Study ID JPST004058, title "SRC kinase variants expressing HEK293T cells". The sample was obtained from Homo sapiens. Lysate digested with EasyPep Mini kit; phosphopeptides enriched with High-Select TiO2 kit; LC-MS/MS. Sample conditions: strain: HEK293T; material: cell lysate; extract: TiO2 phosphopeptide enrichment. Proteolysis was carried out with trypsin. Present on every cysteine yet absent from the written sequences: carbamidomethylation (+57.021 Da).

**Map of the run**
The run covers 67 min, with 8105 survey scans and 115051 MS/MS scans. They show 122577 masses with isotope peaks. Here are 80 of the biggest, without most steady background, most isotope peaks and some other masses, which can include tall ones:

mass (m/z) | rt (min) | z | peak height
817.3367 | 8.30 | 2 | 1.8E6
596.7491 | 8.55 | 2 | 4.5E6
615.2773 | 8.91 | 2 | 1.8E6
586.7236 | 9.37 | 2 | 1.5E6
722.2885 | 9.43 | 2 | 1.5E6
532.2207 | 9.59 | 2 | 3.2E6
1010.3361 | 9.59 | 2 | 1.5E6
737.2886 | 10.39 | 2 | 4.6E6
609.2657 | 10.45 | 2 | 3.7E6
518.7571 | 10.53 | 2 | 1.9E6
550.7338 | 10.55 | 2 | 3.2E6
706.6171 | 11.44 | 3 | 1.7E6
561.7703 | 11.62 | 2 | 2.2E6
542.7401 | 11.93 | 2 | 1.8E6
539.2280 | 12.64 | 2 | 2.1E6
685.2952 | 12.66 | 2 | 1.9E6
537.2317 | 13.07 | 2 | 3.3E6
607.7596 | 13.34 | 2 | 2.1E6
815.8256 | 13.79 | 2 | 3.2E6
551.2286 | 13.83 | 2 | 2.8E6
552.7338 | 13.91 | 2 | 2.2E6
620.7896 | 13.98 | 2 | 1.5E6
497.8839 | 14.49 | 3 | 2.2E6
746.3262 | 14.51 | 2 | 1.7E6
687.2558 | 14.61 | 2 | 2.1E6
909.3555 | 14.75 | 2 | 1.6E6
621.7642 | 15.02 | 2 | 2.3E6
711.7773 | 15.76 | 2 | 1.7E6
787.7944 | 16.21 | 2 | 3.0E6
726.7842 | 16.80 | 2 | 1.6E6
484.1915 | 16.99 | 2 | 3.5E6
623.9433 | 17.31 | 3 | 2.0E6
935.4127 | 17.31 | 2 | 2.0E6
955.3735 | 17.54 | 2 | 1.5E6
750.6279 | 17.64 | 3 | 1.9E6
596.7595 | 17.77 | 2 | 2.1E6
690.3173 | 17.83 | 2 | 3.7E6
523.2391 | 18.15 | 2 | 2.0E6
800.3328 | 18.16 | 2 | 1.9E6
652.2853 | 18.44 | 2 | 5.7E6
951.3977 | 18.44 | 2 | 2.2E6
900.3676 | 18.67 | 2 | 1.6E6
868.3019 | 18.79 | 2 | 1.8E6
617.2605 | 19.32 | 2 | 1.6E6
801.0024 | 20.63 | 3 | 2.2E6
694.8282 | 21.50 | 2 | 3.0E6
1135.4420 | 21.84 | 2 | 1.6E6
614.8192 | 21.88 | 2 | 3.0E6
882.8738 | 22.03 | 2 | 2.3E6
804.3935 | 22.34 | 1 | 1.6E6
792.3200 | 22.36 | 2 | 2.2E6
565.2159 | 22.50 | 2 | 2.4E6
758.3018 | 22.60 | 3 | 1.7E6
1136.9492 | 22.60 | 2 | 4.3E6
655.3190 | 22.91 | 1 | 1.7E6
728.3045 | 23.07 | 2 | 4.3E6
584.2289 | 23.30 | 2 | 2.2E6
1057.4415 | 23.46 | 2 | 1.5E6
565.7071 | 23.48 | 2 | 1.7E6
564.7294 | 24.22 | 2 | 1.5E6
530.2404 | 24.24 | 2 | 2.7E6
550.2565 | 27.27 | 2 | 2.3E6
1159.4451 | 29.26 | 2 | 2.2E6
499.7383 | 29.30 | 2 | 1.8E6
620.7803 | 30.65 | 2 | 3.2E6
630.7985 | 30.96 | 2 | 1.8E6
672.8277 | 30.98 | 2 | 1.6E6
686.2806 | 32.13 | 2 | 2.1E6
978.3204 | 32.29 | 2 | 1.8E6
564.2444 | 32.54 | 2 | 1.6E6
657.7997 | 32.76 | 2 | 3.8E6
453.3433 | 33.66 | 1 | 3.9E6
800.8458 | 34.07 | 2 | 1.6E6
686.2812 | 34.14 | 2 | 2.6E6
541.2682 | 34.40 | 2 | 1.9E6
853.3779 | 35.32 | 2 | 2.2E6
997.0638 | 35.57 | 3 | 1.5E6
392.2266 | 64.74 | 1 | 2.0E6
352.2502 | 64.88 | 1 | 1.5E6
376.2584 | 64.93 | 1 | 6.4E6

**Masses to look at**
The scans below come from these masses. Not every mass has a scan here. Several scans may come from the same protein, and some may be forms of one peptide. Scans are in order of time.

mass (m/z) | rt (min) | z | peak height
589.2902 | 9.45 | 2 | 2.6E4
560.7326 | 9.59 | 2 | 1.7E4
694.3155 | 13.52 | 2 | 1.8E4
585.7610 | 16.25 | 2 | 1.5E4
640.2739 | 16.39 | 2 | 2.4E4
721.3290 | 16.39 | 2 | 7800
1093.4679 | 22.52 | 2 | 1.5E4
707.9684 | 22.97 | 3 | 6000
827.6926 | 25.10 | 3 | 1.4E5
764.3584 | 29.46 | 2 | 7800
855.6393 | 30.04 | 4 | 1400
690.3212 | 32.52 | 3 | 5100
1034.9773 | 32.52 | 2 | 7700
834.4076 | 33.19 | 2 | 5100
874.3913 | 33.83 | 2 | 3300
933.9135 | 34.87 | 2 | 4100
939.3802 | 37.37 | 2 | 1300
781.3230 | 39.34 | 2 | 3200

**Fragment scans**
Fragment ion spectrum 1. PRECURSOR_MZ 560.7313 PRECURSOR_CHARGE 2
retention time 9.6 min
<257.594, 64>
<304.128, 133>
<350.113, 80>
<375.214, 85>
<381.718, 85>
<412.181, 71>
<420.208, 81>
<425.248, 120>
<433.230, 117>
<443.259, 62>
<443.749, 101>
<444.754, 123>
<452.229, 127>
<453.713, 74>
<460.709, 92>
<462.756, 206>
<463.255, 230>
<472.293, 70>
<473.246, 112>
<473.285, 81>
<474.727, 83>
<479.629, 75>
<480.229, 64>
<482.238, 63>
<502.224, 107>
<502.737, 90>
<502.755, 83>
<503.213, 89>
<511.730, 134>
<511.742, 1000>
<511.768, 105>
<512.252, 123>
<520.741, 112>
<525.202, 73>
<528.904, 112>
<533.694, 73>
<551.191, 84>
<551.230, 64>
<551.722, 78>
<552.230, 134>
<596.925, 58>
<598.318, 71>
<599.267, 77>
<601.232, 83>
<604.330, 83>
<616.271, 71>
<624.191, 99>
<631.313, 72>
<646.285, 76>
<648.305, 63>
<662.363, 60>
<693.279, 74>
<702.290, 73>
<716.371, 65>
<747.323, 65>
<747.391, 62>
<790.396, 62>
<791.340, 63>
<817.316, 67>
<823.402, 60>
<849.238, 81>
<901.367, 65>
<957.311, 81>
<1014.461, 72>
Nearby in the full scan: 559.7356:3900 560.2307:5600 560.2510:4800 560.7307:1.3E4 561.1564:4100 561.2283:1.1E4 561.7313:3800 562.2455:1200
What each peak is: no assignments
Possible sequences: not identified

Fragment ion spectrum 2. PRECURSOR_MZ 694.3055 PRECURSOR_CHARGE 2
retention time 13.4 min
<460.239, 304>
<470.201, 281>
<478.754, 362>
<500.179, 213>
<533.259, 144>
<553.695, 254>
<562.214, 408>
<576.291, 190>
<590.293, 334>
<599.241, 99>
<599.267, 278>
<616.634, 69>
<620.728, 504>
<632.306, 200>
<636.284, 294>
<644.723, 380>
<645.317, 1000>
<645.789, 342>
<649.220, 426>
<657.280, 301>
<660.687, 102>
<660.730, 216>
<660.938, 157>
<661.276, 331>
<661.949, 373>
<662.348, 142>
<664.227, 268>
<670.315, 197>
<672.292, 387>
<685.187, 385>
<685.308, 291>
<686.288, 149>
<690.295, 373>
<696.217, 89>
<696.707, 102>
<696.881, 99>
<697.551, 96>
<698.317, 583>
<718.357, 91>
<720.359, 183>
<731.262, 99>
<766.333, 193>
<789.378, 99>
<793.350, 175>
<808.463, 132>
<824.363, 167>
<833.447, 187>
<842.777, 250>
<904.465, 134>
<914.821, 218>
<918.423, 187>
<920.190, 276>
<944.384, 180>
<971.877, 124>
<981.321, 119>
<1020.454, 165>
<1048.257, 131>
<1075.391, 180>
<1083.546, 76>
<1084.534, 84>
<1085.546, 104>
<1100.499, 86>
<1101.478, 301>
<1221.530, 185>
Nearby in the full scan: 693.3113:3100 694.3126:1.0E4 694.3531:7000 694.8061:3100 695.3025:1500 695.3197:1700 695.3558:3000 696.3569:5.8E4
What each peak is: 690.295 [y6]; 789.378 [y7 +V]; 918.423 [y8 +E]; 470.201 [b5]; 599.241 [b6 +E]; 698.317 [b7 +V]; 672.292 [y6-H2O]; 670.315 [a7]; 645.317 [prec-H3PO4++]; 685.308 [prec-H2O++]
Possible sequences:
1) SASSHEVPPGS[Phospho]PR, 90%

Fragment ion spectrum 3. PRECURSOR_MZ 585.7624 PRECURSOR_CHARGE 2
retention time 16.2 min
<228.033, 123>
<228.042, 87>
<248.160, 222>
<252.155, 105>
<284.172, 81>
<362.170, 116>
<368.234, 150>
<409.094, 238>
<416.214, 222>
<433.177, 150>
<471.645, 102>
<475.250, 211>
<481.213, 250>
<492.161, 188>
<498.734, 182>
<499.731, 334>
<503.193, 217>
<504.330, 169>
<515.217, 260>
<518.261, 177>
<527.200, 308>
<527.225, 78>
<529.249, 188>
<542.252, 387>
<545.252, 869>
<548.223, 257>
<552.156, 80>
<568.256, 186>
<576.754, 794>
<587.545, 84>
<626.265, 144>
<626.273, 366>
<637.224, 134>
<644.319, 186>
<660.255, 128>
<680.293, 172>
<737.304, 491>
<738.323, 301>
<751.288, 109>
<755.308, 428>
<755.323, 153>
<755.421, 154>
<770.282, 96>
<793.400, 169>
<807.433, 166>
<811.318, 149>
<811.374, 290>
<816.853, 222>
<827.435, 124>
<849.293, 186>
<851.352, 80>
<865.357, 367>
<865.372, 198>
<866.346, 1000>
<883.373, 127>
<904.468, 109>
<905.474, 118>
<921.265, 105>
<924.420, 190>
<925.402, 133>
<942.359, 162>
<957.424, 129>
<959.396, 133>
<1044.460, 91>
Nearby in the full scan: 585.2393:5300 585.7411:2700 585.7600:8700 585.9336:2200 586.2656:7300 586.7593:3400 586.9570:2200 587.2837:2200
What each peak is: 284.172 [y2 +HK]; 527.200 [y3 +Y[Phospho]]; 626.273 [y4 +V]; 755.308 [y5 +E]; 883.373 [y6 +Q]; 498.734 [y7++ +L]; 542.252 [y8++ +S]; 416.214 [b4]; 545.252 [b5 +E]; 644.319 [b6 +V]; 737.304 [y5-H2O]; 865.357 [y6-H2O]; 866.346 [y6-NH3]; 433.177 [y6-H2O++]; 576.754 [prec-H2O++]
Possible sequences:
1) SSLQEVY[Phospho]HK, 99%

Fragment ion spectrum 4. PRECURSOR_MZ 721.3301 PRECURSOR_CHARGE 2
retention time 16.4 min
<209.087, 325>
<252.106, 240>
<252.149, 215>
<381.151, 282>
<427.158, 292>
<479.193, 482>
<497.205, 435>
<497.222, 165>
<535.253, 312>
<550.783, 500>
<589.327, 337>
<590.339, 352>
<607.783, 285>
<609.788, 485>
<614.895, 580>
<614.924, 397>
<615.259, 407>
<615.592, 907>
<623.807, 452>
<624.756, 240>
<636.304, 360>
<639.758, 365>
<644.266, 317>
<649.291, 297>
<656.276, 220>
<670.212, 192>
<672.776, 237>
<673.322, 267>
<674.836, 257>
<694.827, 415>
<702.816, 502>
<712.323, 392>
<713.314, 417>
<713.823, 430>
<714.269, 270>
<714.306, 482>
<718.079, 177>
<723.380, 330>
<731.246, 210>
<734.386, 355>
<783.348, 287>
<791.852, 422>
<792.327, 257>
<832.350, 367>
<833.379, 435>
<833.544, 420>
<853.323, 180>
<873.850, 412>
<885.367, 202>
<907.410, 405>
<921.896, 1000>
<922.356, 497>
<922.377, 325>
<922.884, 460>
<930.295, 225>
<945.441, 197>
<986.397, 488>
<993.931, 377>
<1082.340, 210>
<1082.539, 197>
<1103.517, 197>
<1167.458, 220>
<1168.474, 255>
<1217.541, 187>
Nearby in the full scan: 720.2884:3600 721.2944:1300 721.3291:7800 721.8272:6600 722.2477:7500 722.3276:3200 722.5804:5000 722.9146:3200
What each peak is: 589.327 [y5]; 832.350 [y6 +Y[Phospho]]; 945.441 [y7 +L]; 1103.517 [y9 +SA]; 1217.541 [y10 +N]; 497.205 [b5]; 853.323 [b7 +LY[Phospho]]; 427.158 [b7++]; 1167.458 [b10 +SQV]; 479.193 [b5-H2O]; 922.356 [b8-H2O]; 639.758 [b11-NH3++]; 712.323 [prec-H2O++]
Possible sequences:
1) SHNSALY[Phospho]SQVQK, 90%

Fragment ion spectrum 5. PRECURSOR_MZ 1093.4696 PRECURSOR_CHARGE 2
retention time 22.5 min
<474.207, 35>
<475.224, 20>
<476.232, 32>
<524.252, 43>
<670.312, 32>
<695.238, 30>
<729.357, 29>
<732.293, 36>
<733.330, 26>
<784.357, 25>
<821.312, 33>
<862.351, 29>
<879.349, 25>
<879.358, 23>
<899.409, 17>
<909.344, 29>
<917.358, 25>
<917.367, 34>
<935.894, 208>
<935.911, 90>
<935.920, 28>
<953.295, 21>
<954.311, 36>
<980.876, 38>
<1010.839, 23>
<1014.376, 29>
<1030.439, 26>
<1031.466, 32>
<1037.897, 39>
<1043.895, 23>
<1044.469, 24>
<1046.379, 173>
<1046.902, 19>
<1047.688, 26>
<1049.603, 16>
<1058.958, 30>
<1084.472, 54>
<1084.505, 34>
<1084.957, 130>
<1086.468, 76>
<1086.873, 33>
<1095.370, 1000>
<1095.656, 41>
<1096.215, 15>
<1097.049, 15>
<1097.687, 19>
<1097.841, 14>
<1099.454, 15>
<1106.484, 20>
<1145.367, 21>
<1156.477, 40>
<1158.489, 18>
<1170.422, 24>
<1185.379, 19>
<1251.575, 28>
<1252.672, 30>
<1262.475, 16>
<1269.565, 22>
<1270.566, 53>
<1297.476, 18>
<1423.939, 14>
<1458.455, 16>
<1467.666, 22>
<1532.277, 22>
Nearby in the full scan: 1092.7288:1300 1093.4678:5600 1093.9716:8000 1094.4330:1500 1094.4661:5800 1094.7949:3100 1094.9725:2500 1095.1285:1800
What each peak is: 476.232 [y4]; 917.367 [y7 +PTY[Phospho]]; 1030.439 [y8 +L]; 670.312 [b6]; 784.357 [b7 +N]; 1156.477 [b10 +NEE]; 1269.565 [b11 +L]; 1467.666 [b13 +PT]; 1044.469 [prec-H3PO4++]; 1084.472 [prec-H2O++]; 1084.957 [prec-NH3++]
Possible sequences:
1) STQPQQNNEELPTY[Phospho]EEAK, 60%
2) STQPQQNNEELPT[Phospho]YEEAK, 30%

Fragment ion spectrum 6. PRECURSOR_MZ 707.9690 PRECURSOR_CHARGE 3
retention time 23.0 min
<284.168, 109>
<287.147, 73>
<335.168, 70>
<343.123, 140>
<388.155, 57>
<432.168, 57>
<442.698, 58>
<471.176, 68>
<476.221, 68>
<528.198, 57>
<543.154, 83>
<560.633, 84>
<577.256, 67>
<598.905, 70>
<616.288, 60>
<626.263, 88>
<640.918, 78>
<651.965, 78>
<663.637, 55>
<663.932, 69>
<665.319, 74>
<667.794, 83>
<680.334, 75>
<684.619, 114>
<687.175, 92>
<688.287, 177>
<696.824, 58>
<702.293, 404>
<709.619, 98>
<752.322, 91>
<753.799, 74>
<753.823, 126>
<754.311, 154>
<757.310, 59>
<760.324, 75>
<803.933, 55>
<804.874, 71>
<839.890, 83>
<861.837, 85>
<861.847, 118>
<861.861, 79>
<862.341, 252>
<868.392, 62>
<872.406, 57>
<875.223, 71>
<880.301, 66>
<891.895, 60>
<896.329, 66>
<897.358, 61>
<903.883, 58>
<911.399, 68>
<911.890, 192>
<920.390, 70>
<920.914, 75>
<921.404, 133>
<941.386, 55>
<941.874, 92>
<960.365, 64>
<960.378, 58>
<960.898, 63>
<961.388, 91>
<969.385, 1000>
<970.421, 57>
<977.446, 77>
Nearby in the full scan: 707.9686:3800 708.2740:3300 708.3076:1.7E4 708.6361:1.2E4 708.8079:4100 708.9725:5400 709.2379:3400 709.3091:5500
What each peak is: 284.168 [y2 +HK]; 626.263 [y4 +VY[Phospho]]; 753.799 [y12++]; 861.847 [y14++ +SE]; 897.358 [y15++ +A]; 969.385 [y17++ +GS]; 616.288 [b7]; 872.406 [b10 +GAQ]; 891.895 [y16-H3PO4++]; 920.390 [y17-H3PO4++]; 960.378 [y17-H2O++]; 702.293 [prec-NH3+++]
Possible sequences:
1) AIGSASEGAQSS[Phospho]LQEVY[Phospho]HK, 55%
2) AIGSASEGAQS[Phospho]SLQEVY[Phospho]HK, 30%
3) another sequence or form, 15%

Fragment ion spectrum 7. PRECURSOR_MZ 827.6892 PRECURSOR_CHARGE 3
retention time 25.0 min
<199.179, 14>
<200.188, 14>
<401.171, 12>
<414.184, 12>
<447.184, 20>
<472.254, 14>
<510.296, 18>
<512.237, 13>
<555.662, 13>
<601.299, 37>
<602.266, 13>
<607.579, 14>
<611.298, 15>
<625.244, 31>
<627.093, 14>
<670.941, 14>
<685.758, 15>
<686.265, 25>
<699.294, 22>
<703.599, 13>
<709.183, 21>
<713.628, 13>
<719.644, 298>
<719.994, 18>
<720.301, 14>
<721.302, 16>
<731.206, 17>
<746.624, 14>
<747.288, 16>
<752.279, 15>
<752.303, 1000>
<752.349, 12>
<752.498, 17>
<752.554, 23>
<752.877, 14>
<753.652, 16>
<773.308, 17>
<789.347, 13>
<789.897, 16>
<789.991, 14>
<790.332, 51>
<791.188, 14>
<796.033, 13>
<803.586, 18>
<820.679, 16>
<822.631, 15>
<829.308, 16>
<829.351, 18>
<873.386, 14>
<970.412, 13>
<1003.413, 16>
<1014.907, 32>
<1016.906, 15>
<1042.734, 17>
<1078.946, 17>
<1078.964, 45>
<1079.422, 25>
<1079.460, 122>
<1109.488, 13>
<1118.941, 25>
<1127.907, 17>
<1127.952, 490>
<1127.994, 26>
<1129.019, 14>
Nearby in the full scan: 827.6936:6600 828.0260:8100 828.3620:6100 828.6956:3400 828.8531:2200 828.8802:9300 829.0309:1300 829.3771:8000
What each peak is: 472.254 [y4]; 601.299 [y5 +E]; 602.266 [y10++]; 685.758 [y11++ +S[Phospho]]; 1014.907 [y17++]; 1079.422 [y18++ +E]; 1127.952 [y19++ +P]; 752.303 [y19+++]; 510.296 [b5]; 699.294 [y6-NH3]; 1078.964 [y19-H3PO4++]; 1118.941 [y19-H2O++]; 199.179 [a2]
Possible sequences:
1) LLPEGEETLES[Phospho]DDEKDEHTSK, 80%
2) LLPEGEET[Phospho]LESDDEKDEHTSK, 5%

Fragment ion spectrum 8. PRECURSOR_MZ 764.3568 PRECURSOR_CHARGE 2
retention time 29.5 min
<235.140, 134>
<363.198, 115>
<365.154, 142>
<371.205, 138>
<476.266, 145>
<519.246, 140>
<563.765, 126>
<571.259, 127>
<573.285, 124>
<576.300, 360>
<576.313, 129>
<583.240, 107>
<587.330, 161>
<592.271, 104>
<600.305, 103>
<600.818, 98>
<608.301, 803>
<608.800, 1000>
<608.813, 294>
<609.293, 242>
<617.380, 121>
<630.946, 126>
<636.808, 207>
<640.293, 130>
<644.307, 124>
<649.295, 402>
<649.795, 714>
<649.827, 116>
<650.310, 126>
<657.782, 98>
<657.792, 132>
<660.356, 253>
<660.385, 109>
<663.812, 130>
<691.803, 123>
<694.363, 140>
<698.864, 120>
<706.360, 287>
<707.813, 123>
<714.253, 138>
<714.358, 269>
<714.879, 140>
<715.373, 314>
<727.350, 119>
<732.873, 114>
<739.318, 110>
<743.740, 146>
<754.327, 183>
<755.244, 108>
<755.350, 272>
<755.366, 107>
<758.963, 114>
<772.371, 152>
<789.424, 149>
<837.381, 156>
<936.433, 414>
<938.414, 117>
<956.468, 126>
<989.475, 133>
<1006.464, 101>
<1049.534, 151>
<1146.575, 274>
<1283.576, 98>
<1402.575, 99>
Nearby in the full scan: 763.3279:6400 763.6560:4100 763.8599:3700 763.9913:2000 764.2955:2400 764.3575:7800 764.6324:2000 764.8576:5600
What each peak is: 476.266 [y4]; 660.356 [y6 +PS]; 936.433 [y8 +M[Oxidation]E]; 1049.534 [y9 +L]; 1146.575 [y10 +P]; 707.813 [y12++ +TS[Phospho]]; 592.271 [b5]; 739.318 [b6 +M[Oxidation]]; 772.371 [y7-NH3]; 608.301 [y11-H3PO4++]; 715.373 [prec-H3PO4++]; 755.350 [prec-H2O++]; 608.800 [y11-H3PO4++ isotope]
Possible sequences:
1) ITS[Phospho]PLM[Oxidation]EPSSIEK, 98%

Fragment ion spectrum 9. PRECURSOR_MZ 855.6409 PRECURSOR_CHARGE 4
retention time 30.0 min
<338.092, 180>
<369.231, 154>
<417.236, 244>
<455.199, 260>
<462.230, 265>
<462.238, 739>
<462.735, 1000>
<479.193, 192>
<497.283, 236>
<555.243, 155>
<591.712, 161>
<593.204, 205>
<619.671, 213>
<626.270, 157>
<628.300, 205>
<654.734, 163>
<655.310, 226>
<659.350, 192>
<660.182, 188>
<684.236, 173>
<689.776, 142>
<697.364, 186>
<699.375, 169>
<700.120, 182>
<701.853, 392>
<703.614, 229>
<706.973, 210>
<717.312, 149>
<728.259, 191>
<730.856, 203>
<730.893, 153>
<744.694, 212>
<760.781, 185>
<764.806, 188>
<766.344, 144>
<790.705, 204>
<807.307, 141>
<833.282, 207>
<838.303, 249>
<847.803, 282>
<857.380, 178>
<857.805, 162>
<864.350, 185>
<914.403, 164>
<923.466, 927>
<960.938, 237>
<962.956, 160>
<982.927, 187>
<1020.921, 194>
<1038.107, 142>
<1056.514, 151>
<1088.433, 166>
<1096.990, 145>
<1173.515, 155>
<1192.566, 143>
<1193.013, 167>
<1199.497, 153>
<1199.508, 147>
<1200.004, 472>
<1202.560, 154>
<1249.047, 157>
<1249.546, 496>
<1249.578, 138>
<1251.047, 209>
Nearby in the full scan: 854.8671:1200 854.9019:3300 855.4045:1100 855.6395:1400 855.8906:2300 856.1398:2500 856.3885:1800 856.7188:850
What each peak is: 369.231 [y3 +PPR]; 497.283 [y4 +Q]; 697.364 [y6 +EA]; 923.466 [y8 +PE]; 462.230 [y8++]; 701.853 [y13++]; 1199.508 [b24++]; 1249.047 [b25++ +V]; 766.344 [b9-H3PO4]
Possible sequences:
1) GTEPS[Phospho]PGGTPQPSRPVS[Phospho]PAGPPEGVPEEAQPPR, 30%
2) GTEPSPGGT[Phospho]PQPSRPVS[Phospho]PAGPPEGVPEEAQPPR, 10%
3) GTEPS[Phospho]PGGTPQPS[Phospho]RPVSPAGPPEGVPEEAQPPR, 5%
4) another sequence or form, 55%

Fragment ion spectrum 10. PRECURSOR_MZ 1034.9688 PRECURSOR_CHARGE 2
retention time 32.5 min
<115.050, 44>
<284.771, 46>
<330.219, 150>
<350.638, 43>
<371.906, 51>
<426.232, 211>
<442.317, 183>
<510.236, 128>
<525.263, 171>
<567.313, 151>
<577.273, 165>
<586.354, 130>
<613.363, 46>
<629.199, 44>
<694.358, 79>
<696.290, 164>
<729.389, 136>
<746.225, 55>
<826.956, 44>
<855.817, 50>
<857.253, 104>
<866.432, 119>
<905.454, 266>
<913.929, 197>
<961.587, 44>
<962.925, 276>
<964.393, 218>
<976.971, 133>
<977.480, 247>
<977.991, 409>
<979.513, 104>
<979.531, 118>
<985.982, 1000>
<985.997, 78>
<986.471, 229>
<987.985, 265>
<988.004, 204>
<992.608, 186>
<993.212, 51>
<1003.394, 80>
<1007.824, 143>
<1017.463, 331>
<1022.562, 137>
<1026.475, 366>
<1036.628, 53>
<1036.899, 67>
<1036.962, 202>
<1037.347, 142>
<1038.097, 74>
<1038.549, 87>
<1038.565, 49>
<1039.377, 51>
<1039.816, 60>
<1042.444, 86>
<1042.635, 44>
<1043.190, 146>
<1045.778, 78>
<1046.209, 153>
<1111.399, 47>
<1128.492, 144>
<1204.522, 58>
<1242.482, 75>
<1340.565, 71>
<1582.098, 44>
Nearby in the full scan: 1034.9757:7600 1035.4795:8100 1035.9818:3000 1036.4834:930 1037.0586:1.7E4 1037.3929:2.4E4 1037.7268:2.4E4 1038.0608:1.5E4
What each peak is: 577.273 [y5]; 1003.394 [y9]; 1340.565 [y12 +HLS]; 866.432 [b9]; 979.513 [b10 +L]; 567.313 [b6-H2O]; 985.982 [prec-H3PO4++]
Possible sequences:
1) GSVILDSGHLSTASS[Phospho]SDDLK, 35%
2) GSVILDSGHLSTAS[Phospho]SSDDLK, 20%
3) GSVILDSGHLST[Phospho]ASSSDDLK, 15%
4) GSVILDSGHLS[Phospho]TASSSDDLK, 10%
5) another sequence or form, 20%

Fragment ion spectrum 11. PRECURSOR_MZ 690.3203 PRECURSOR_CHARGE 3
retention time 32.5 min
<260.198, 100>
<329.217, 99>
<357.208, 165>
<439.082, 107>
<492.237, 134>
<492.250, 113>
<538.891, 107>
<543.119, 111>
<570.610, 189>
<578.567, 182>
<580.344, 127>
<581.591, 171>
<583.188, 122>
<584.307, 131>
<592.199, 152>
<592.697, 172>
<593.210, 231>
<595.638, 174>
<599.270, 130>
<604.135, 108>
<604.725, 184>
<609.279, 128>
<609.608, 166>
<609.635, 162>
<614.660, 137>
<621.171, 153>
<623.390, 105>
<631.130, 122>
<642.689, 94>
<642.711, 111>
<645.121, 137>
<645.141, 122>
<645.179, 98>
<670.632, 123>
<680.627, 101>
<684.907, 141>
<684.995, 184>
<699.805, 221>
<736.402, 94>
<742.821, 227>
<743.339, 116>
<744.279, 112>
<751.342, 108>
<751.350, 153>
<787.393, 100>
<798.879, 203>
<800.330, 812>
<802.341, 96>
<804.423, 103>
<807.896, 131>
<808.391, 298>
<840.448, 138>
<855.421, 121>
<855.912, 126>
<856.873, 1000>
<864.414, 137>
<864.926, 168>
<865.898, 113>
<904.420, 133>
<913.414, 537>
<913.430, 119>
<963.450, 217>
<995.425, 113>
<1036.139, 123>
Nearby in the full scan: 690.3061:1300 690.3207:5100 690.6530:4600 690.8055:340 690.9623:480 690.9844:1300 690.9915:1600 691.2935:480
What each peak is: 260.198 [y2 +LK]; 751.350 [y7]; 742.821 [y14++]; 800.330 [y15++ +D]; 856.873 [y16++ +L]; 913.414 [y17++ +I]; 609.279 [y17+++]; 357.208 [b4]; 751.342 [y15-H3PO4++]; 807.896 [y16-H3PO4++]; 864.414 [y17-H3PO4++]; 904.420 [y17-H2O++]; 798.879 [b17-H3PO4++]; 329.217 [a4]; 609.608 [y17+++ isotope]
Possible sequences:
1) GSVILDSGHLS[Phospho]TASSSDDLK, 30%
2) GSVILDSGHLSTASS[Phospho]SDDLK, 25%
3) GSVILDSGHLST[Phospho]ASSSDDLK, 15%
4) GSVILDSGHLSTASSS[Phospho]DDLK, 10%
5) another sequence or form, 20%

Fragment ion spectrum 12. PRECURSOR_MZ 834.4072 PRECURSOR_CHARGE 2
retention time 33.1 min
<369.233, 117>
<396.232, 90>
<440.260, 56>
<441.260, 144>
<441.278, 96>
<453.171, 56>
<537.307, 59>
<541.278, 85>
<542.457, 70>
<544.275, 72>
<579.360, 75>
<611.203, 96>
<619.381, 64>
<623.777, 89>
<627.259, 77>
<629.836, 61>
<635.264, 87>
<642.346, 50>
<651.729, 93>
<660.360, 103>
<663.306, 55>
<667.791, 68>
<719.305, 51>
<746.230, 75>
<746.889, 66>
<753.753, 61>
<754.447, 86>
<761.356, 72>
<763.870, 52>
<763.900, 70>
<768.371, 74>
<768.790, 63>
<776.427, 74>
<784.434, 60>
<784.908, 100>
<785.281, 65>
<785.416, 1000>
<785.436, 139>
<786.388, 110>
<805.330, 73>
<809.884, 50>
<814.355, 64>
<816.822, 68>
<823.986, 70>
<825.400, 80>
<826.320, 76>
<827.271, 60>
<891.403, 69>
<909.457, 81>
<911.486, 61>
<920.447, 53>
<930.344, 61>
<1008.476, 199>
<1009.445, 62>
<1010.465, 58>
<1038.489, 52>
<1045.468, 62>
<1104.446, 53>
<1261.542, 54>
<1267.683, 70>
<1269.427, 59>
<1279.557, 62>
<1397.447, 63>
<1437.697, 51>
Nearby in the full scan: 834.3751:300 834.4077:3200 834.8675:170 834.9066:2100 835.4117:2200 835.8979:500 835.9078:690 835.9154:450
What each peak is: 660.360 [y6]; 920.447 [y8 +ME]; 1008.476 [b8]; 1279.557 [b11 +PSS]; 761.356 [b13++ +IE]; 642.346 [y6-H2O]; 440.260 [b4-H3PO4]; 537.307 [b5-H3PO4]; 785.416 [prec-H3PO4++]; 825.400 [prec-H2O++]
Possible sequences:
1) RITS[Phospho]PLMEPSSIEK, 80%
2) RIT[Phospho]SPLMEPSSIEK, 5%

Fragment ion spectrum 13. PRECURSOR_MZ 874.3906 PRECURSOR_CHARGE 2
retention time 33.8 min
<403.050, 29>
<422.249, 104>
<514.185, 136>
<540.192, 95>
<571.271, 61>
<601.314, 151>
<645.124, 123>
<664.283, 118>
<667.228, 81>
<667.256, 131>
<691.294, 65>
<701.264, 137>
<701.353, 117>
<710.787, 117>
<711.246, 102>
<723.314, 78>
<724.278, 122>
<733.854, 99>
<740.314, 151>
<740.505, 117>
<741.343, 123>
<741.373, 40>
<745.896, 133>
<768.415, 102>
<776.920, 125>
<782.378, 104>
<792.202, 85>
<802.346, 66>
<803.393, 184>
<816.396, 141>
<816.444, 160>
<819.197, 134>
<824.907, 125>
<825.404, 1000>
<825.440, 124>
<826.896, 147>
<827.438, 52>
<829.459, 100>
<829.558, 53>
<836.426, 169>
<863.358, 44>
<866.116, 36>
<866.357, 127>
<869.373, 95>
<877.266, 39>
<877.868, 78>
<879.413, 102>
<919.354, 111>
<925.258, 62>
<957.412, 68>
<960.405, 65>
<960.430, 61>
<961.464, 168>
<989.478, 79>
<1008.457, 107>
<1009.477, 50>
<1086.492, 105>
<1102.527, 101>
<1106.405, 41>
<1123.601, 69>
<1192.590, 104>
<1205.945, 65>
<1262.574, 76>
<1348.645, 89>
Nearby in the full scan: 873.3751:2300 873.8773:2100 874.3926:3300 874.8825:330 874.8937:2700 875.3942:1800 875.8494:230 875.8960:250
What each peak is: 740.314 [y6]; 869.373 [y7 +E]; 879.413 [b7]; 1008.457 [b8 +E]; 825.404 [prec-H3PO4++]
Possible sequences:
1) RITS[Phospho]PLMEPSS[Phospho]IEK, 35%
2) RITS[Phospho]PLMEPS[Phospho]SIEK, 20%
3) another sequence or form, 45%

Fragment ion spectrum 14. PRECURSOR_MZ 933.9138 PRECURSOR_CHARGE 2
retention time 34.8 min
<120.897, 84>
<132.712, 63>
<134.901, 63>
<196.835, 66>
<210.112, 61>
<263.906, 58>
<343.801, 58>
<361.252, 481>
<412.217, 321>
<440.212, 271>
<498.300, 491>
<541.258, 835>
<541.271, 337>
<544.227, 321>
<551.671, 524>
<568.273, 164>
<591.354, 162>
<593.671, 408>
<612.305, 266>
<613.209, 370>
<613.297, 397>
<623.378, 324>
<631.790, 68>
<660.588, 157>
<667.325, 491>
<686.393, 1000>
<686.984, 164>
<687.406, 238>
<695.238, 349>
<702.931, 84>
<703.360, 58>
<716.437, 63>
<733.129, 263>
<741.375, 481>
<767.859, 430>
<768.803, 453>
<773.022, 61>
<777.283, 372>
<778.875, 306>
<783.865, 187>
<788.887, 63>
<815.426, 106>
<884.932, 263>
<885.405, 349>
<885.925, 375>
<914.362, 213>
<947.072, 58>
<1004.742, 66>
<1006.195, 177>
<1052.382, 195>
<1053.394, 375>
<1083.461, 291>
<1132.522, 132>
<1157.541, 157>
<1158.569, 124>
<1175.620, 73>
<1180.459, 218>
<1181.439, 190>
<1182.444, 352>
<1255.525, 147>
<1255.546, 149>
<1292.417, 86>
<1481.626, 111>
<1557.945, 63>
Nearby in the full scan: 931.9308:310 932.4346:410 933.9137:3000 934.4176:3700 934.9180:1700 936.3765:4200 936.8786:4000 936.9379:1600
What each peak is: 361.252 [y3 +LTK]; 686.393 [y6 +PPM]; 815.426 [y7 +E]; 1255.525 [y11]; 440.212 [b5]; 541.258 [b6 +T]; 612.305 [b7 +A]; 1052.382 [b11]; 1181.439 [b12 +E]; 1157.541 [y11-H3PO4]; 778.875 [y16-H3PO4++]; 1083.461 [b12-H3PO4]; 412.217 [a5]; 884.932 [prec-H3PO4++]
Possible sequences:
1) DPGGITAGS[Phospho]TDEPPMLTK, 55%
2) DPGGITAGST[Phospho]DEPPMLTK, 30%

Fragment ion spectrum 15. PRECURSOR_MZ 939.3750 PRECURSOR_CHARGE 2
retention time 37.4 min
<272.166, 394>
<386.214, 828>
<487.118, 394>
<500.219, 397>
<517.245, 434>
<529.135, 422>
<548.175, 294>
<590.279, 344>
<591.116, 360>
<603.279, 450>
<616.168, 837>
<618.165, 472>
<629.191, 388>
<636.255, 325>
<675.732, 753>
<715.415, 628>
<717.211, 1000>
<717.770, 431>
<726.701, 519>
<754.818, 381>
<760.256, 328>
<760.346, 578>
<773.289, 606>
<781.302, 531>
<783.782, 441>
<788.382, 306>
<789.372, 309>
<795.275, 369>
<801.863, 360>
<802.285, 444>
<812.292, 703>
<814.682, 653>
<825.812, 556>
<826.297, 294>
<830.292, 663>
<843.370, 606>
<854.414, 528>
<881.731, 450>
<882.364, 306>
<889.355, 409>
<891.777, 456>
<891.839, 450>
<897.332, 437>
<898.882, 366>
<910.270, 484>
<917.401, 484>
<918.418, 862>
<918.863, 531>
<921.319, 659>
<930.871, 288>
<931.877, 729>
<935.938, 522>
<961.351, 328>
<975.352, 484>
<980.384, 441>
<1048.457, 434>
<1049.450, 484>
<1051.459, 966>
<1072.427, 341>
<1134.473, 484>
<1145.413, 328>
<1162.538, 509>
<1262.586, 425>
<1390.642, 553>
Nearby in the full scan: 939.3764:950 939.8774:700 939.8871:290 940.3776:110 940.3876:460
What each peak is: 386.214 [y3 +NPR]; 788.382 [y6 +CEL]; 917.401 [y7 +E]; 1048.457 [y8 +M]; 1262.586 [y10 +TL]; 1390.642 [y12 +GA]; 760.346 [y13++ +E]; 616.168 [b5]; 717.211 [b6 +T]; 830.292 [b7 +L]; 961.351 [b8 +M]; 812.292 [b7-H2O]; 930.871 [prec-NH3++]
Possible sequences:
1) DY[Phospho]EGATLMECELNPR, 99%

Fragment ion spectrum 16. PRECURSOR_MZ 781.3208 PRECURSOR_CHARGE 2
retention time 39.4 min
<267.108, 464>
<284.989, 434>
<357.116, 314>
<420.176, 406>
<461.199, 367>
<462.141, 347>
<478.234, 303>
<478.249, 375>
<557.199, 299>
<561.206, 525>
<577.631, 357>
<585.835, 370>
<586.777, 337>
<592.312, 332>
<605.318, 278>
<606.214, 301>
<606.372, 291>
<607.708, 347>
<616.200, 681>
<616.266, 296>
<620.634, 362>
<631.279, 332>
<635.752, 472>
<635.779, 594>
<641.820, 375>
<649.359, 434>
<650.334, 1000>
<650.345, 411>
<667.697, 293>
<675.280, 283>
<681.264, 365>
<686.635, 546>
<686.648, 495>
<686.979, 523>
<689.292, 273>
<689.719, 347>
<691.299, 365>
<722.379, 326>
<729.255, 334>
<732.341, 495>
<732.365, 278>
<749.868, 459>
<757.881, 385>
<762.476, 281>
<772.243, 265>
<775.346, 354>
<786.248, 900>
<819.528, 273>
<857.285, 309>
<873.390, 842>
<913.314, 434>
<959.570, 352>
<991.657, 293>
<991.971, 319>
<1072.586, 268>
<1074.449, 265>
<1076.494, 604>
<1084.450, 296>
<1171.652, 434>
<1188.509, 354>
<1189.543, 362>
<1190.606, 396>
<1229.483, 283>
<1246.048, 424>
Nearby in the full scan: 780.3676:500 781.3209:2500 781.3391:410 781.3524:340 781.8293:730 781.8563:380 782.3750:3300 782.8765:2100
What each peak is: 1076.494 [y8]; 357.116 [b2 +LY[Phospho]]; 557.199 [b4 +EA]; 913.314 [b6 +Y[Phospho]L]; 1188.509 [y9-NH3]; 732.341 [prec-H3PO4++]
Possible sequences:
1) LY[Phospho]EAY[Phospho]LPETFR, 90%

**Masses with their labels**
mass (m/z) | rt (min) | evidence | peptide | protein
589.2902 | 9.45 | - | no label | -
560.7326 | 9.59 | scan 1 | no label | -
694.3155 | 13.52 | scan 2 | SASSHEVPPGS[Phospho]PR | ANAPC1
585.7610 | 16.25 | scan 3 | SSLQEVY[Phospho]HK | PSMA5
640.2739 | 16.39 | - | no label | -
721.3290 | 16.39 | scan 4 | SHNSALY[Phospho]SQVQK | DOK1
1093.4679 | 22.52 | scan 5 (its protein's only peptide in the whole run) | STQPQQNNEELPTY[Phospho]EEAK (site uncertain) | AMOTL1 (rests on one peptide)
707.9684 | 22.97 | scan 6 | AIGSASEGAQSS[Phospho]LQEVY[Phospho]HK (site uncertain) | PSMA5
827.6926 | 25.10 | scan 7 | LLPEGEETLES[Phospho]DDEKDEHTSK (site uncertain) | C1orf52
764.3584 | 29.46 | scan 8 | ITS[Phospho]PLM[Oxidation]EPSSIEK | PSMA5
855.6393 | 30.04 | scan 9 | GTEPS[Phospho]PGGTPQPSRPVS[Phospho]PAGPPEGVPEEAQPPR (only a guess) | BCL7C, if the peptide is right
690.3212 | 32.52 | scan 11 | GSVILDSGHLS[Phospho]TASSSDDLK (only a guess) | MYO18A, if the peptide is right
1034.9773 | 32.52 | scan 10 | GSVILDSGHLSTASS[Phospho]SDDLK (site uncertain) | MYO18A
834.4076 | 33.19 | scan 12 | RITS[Phospho]PLMEPSSIEK (site uncertain) | PSMA5
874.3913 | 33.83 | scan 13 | RITS[Phospho]PLMEPSS[Phospho]IEK (only a guess) | PSMA5, if the peptide is right
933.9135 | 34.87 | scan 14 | DPGGITAGS[Phospho]TDEPPMLTK (site uncertain) | BCL7C
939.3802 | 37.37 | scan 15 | DY[Phospho]EGATLMECELNPR | KAT2A
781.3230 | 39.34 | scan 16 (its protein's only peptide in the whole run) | LY[Phospho]EAY[Phospho]LPETFR | SMAP2 (rests on one peptide)

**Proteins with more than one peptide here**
- Scans 3, 6, 8 and 12: 4 peptides of Proteasome subunit alpha type-5 (PSMA5, P28066). These scans cover residues 53-66 and 169-187 of its 241 residues. Scan 13 may belong here too.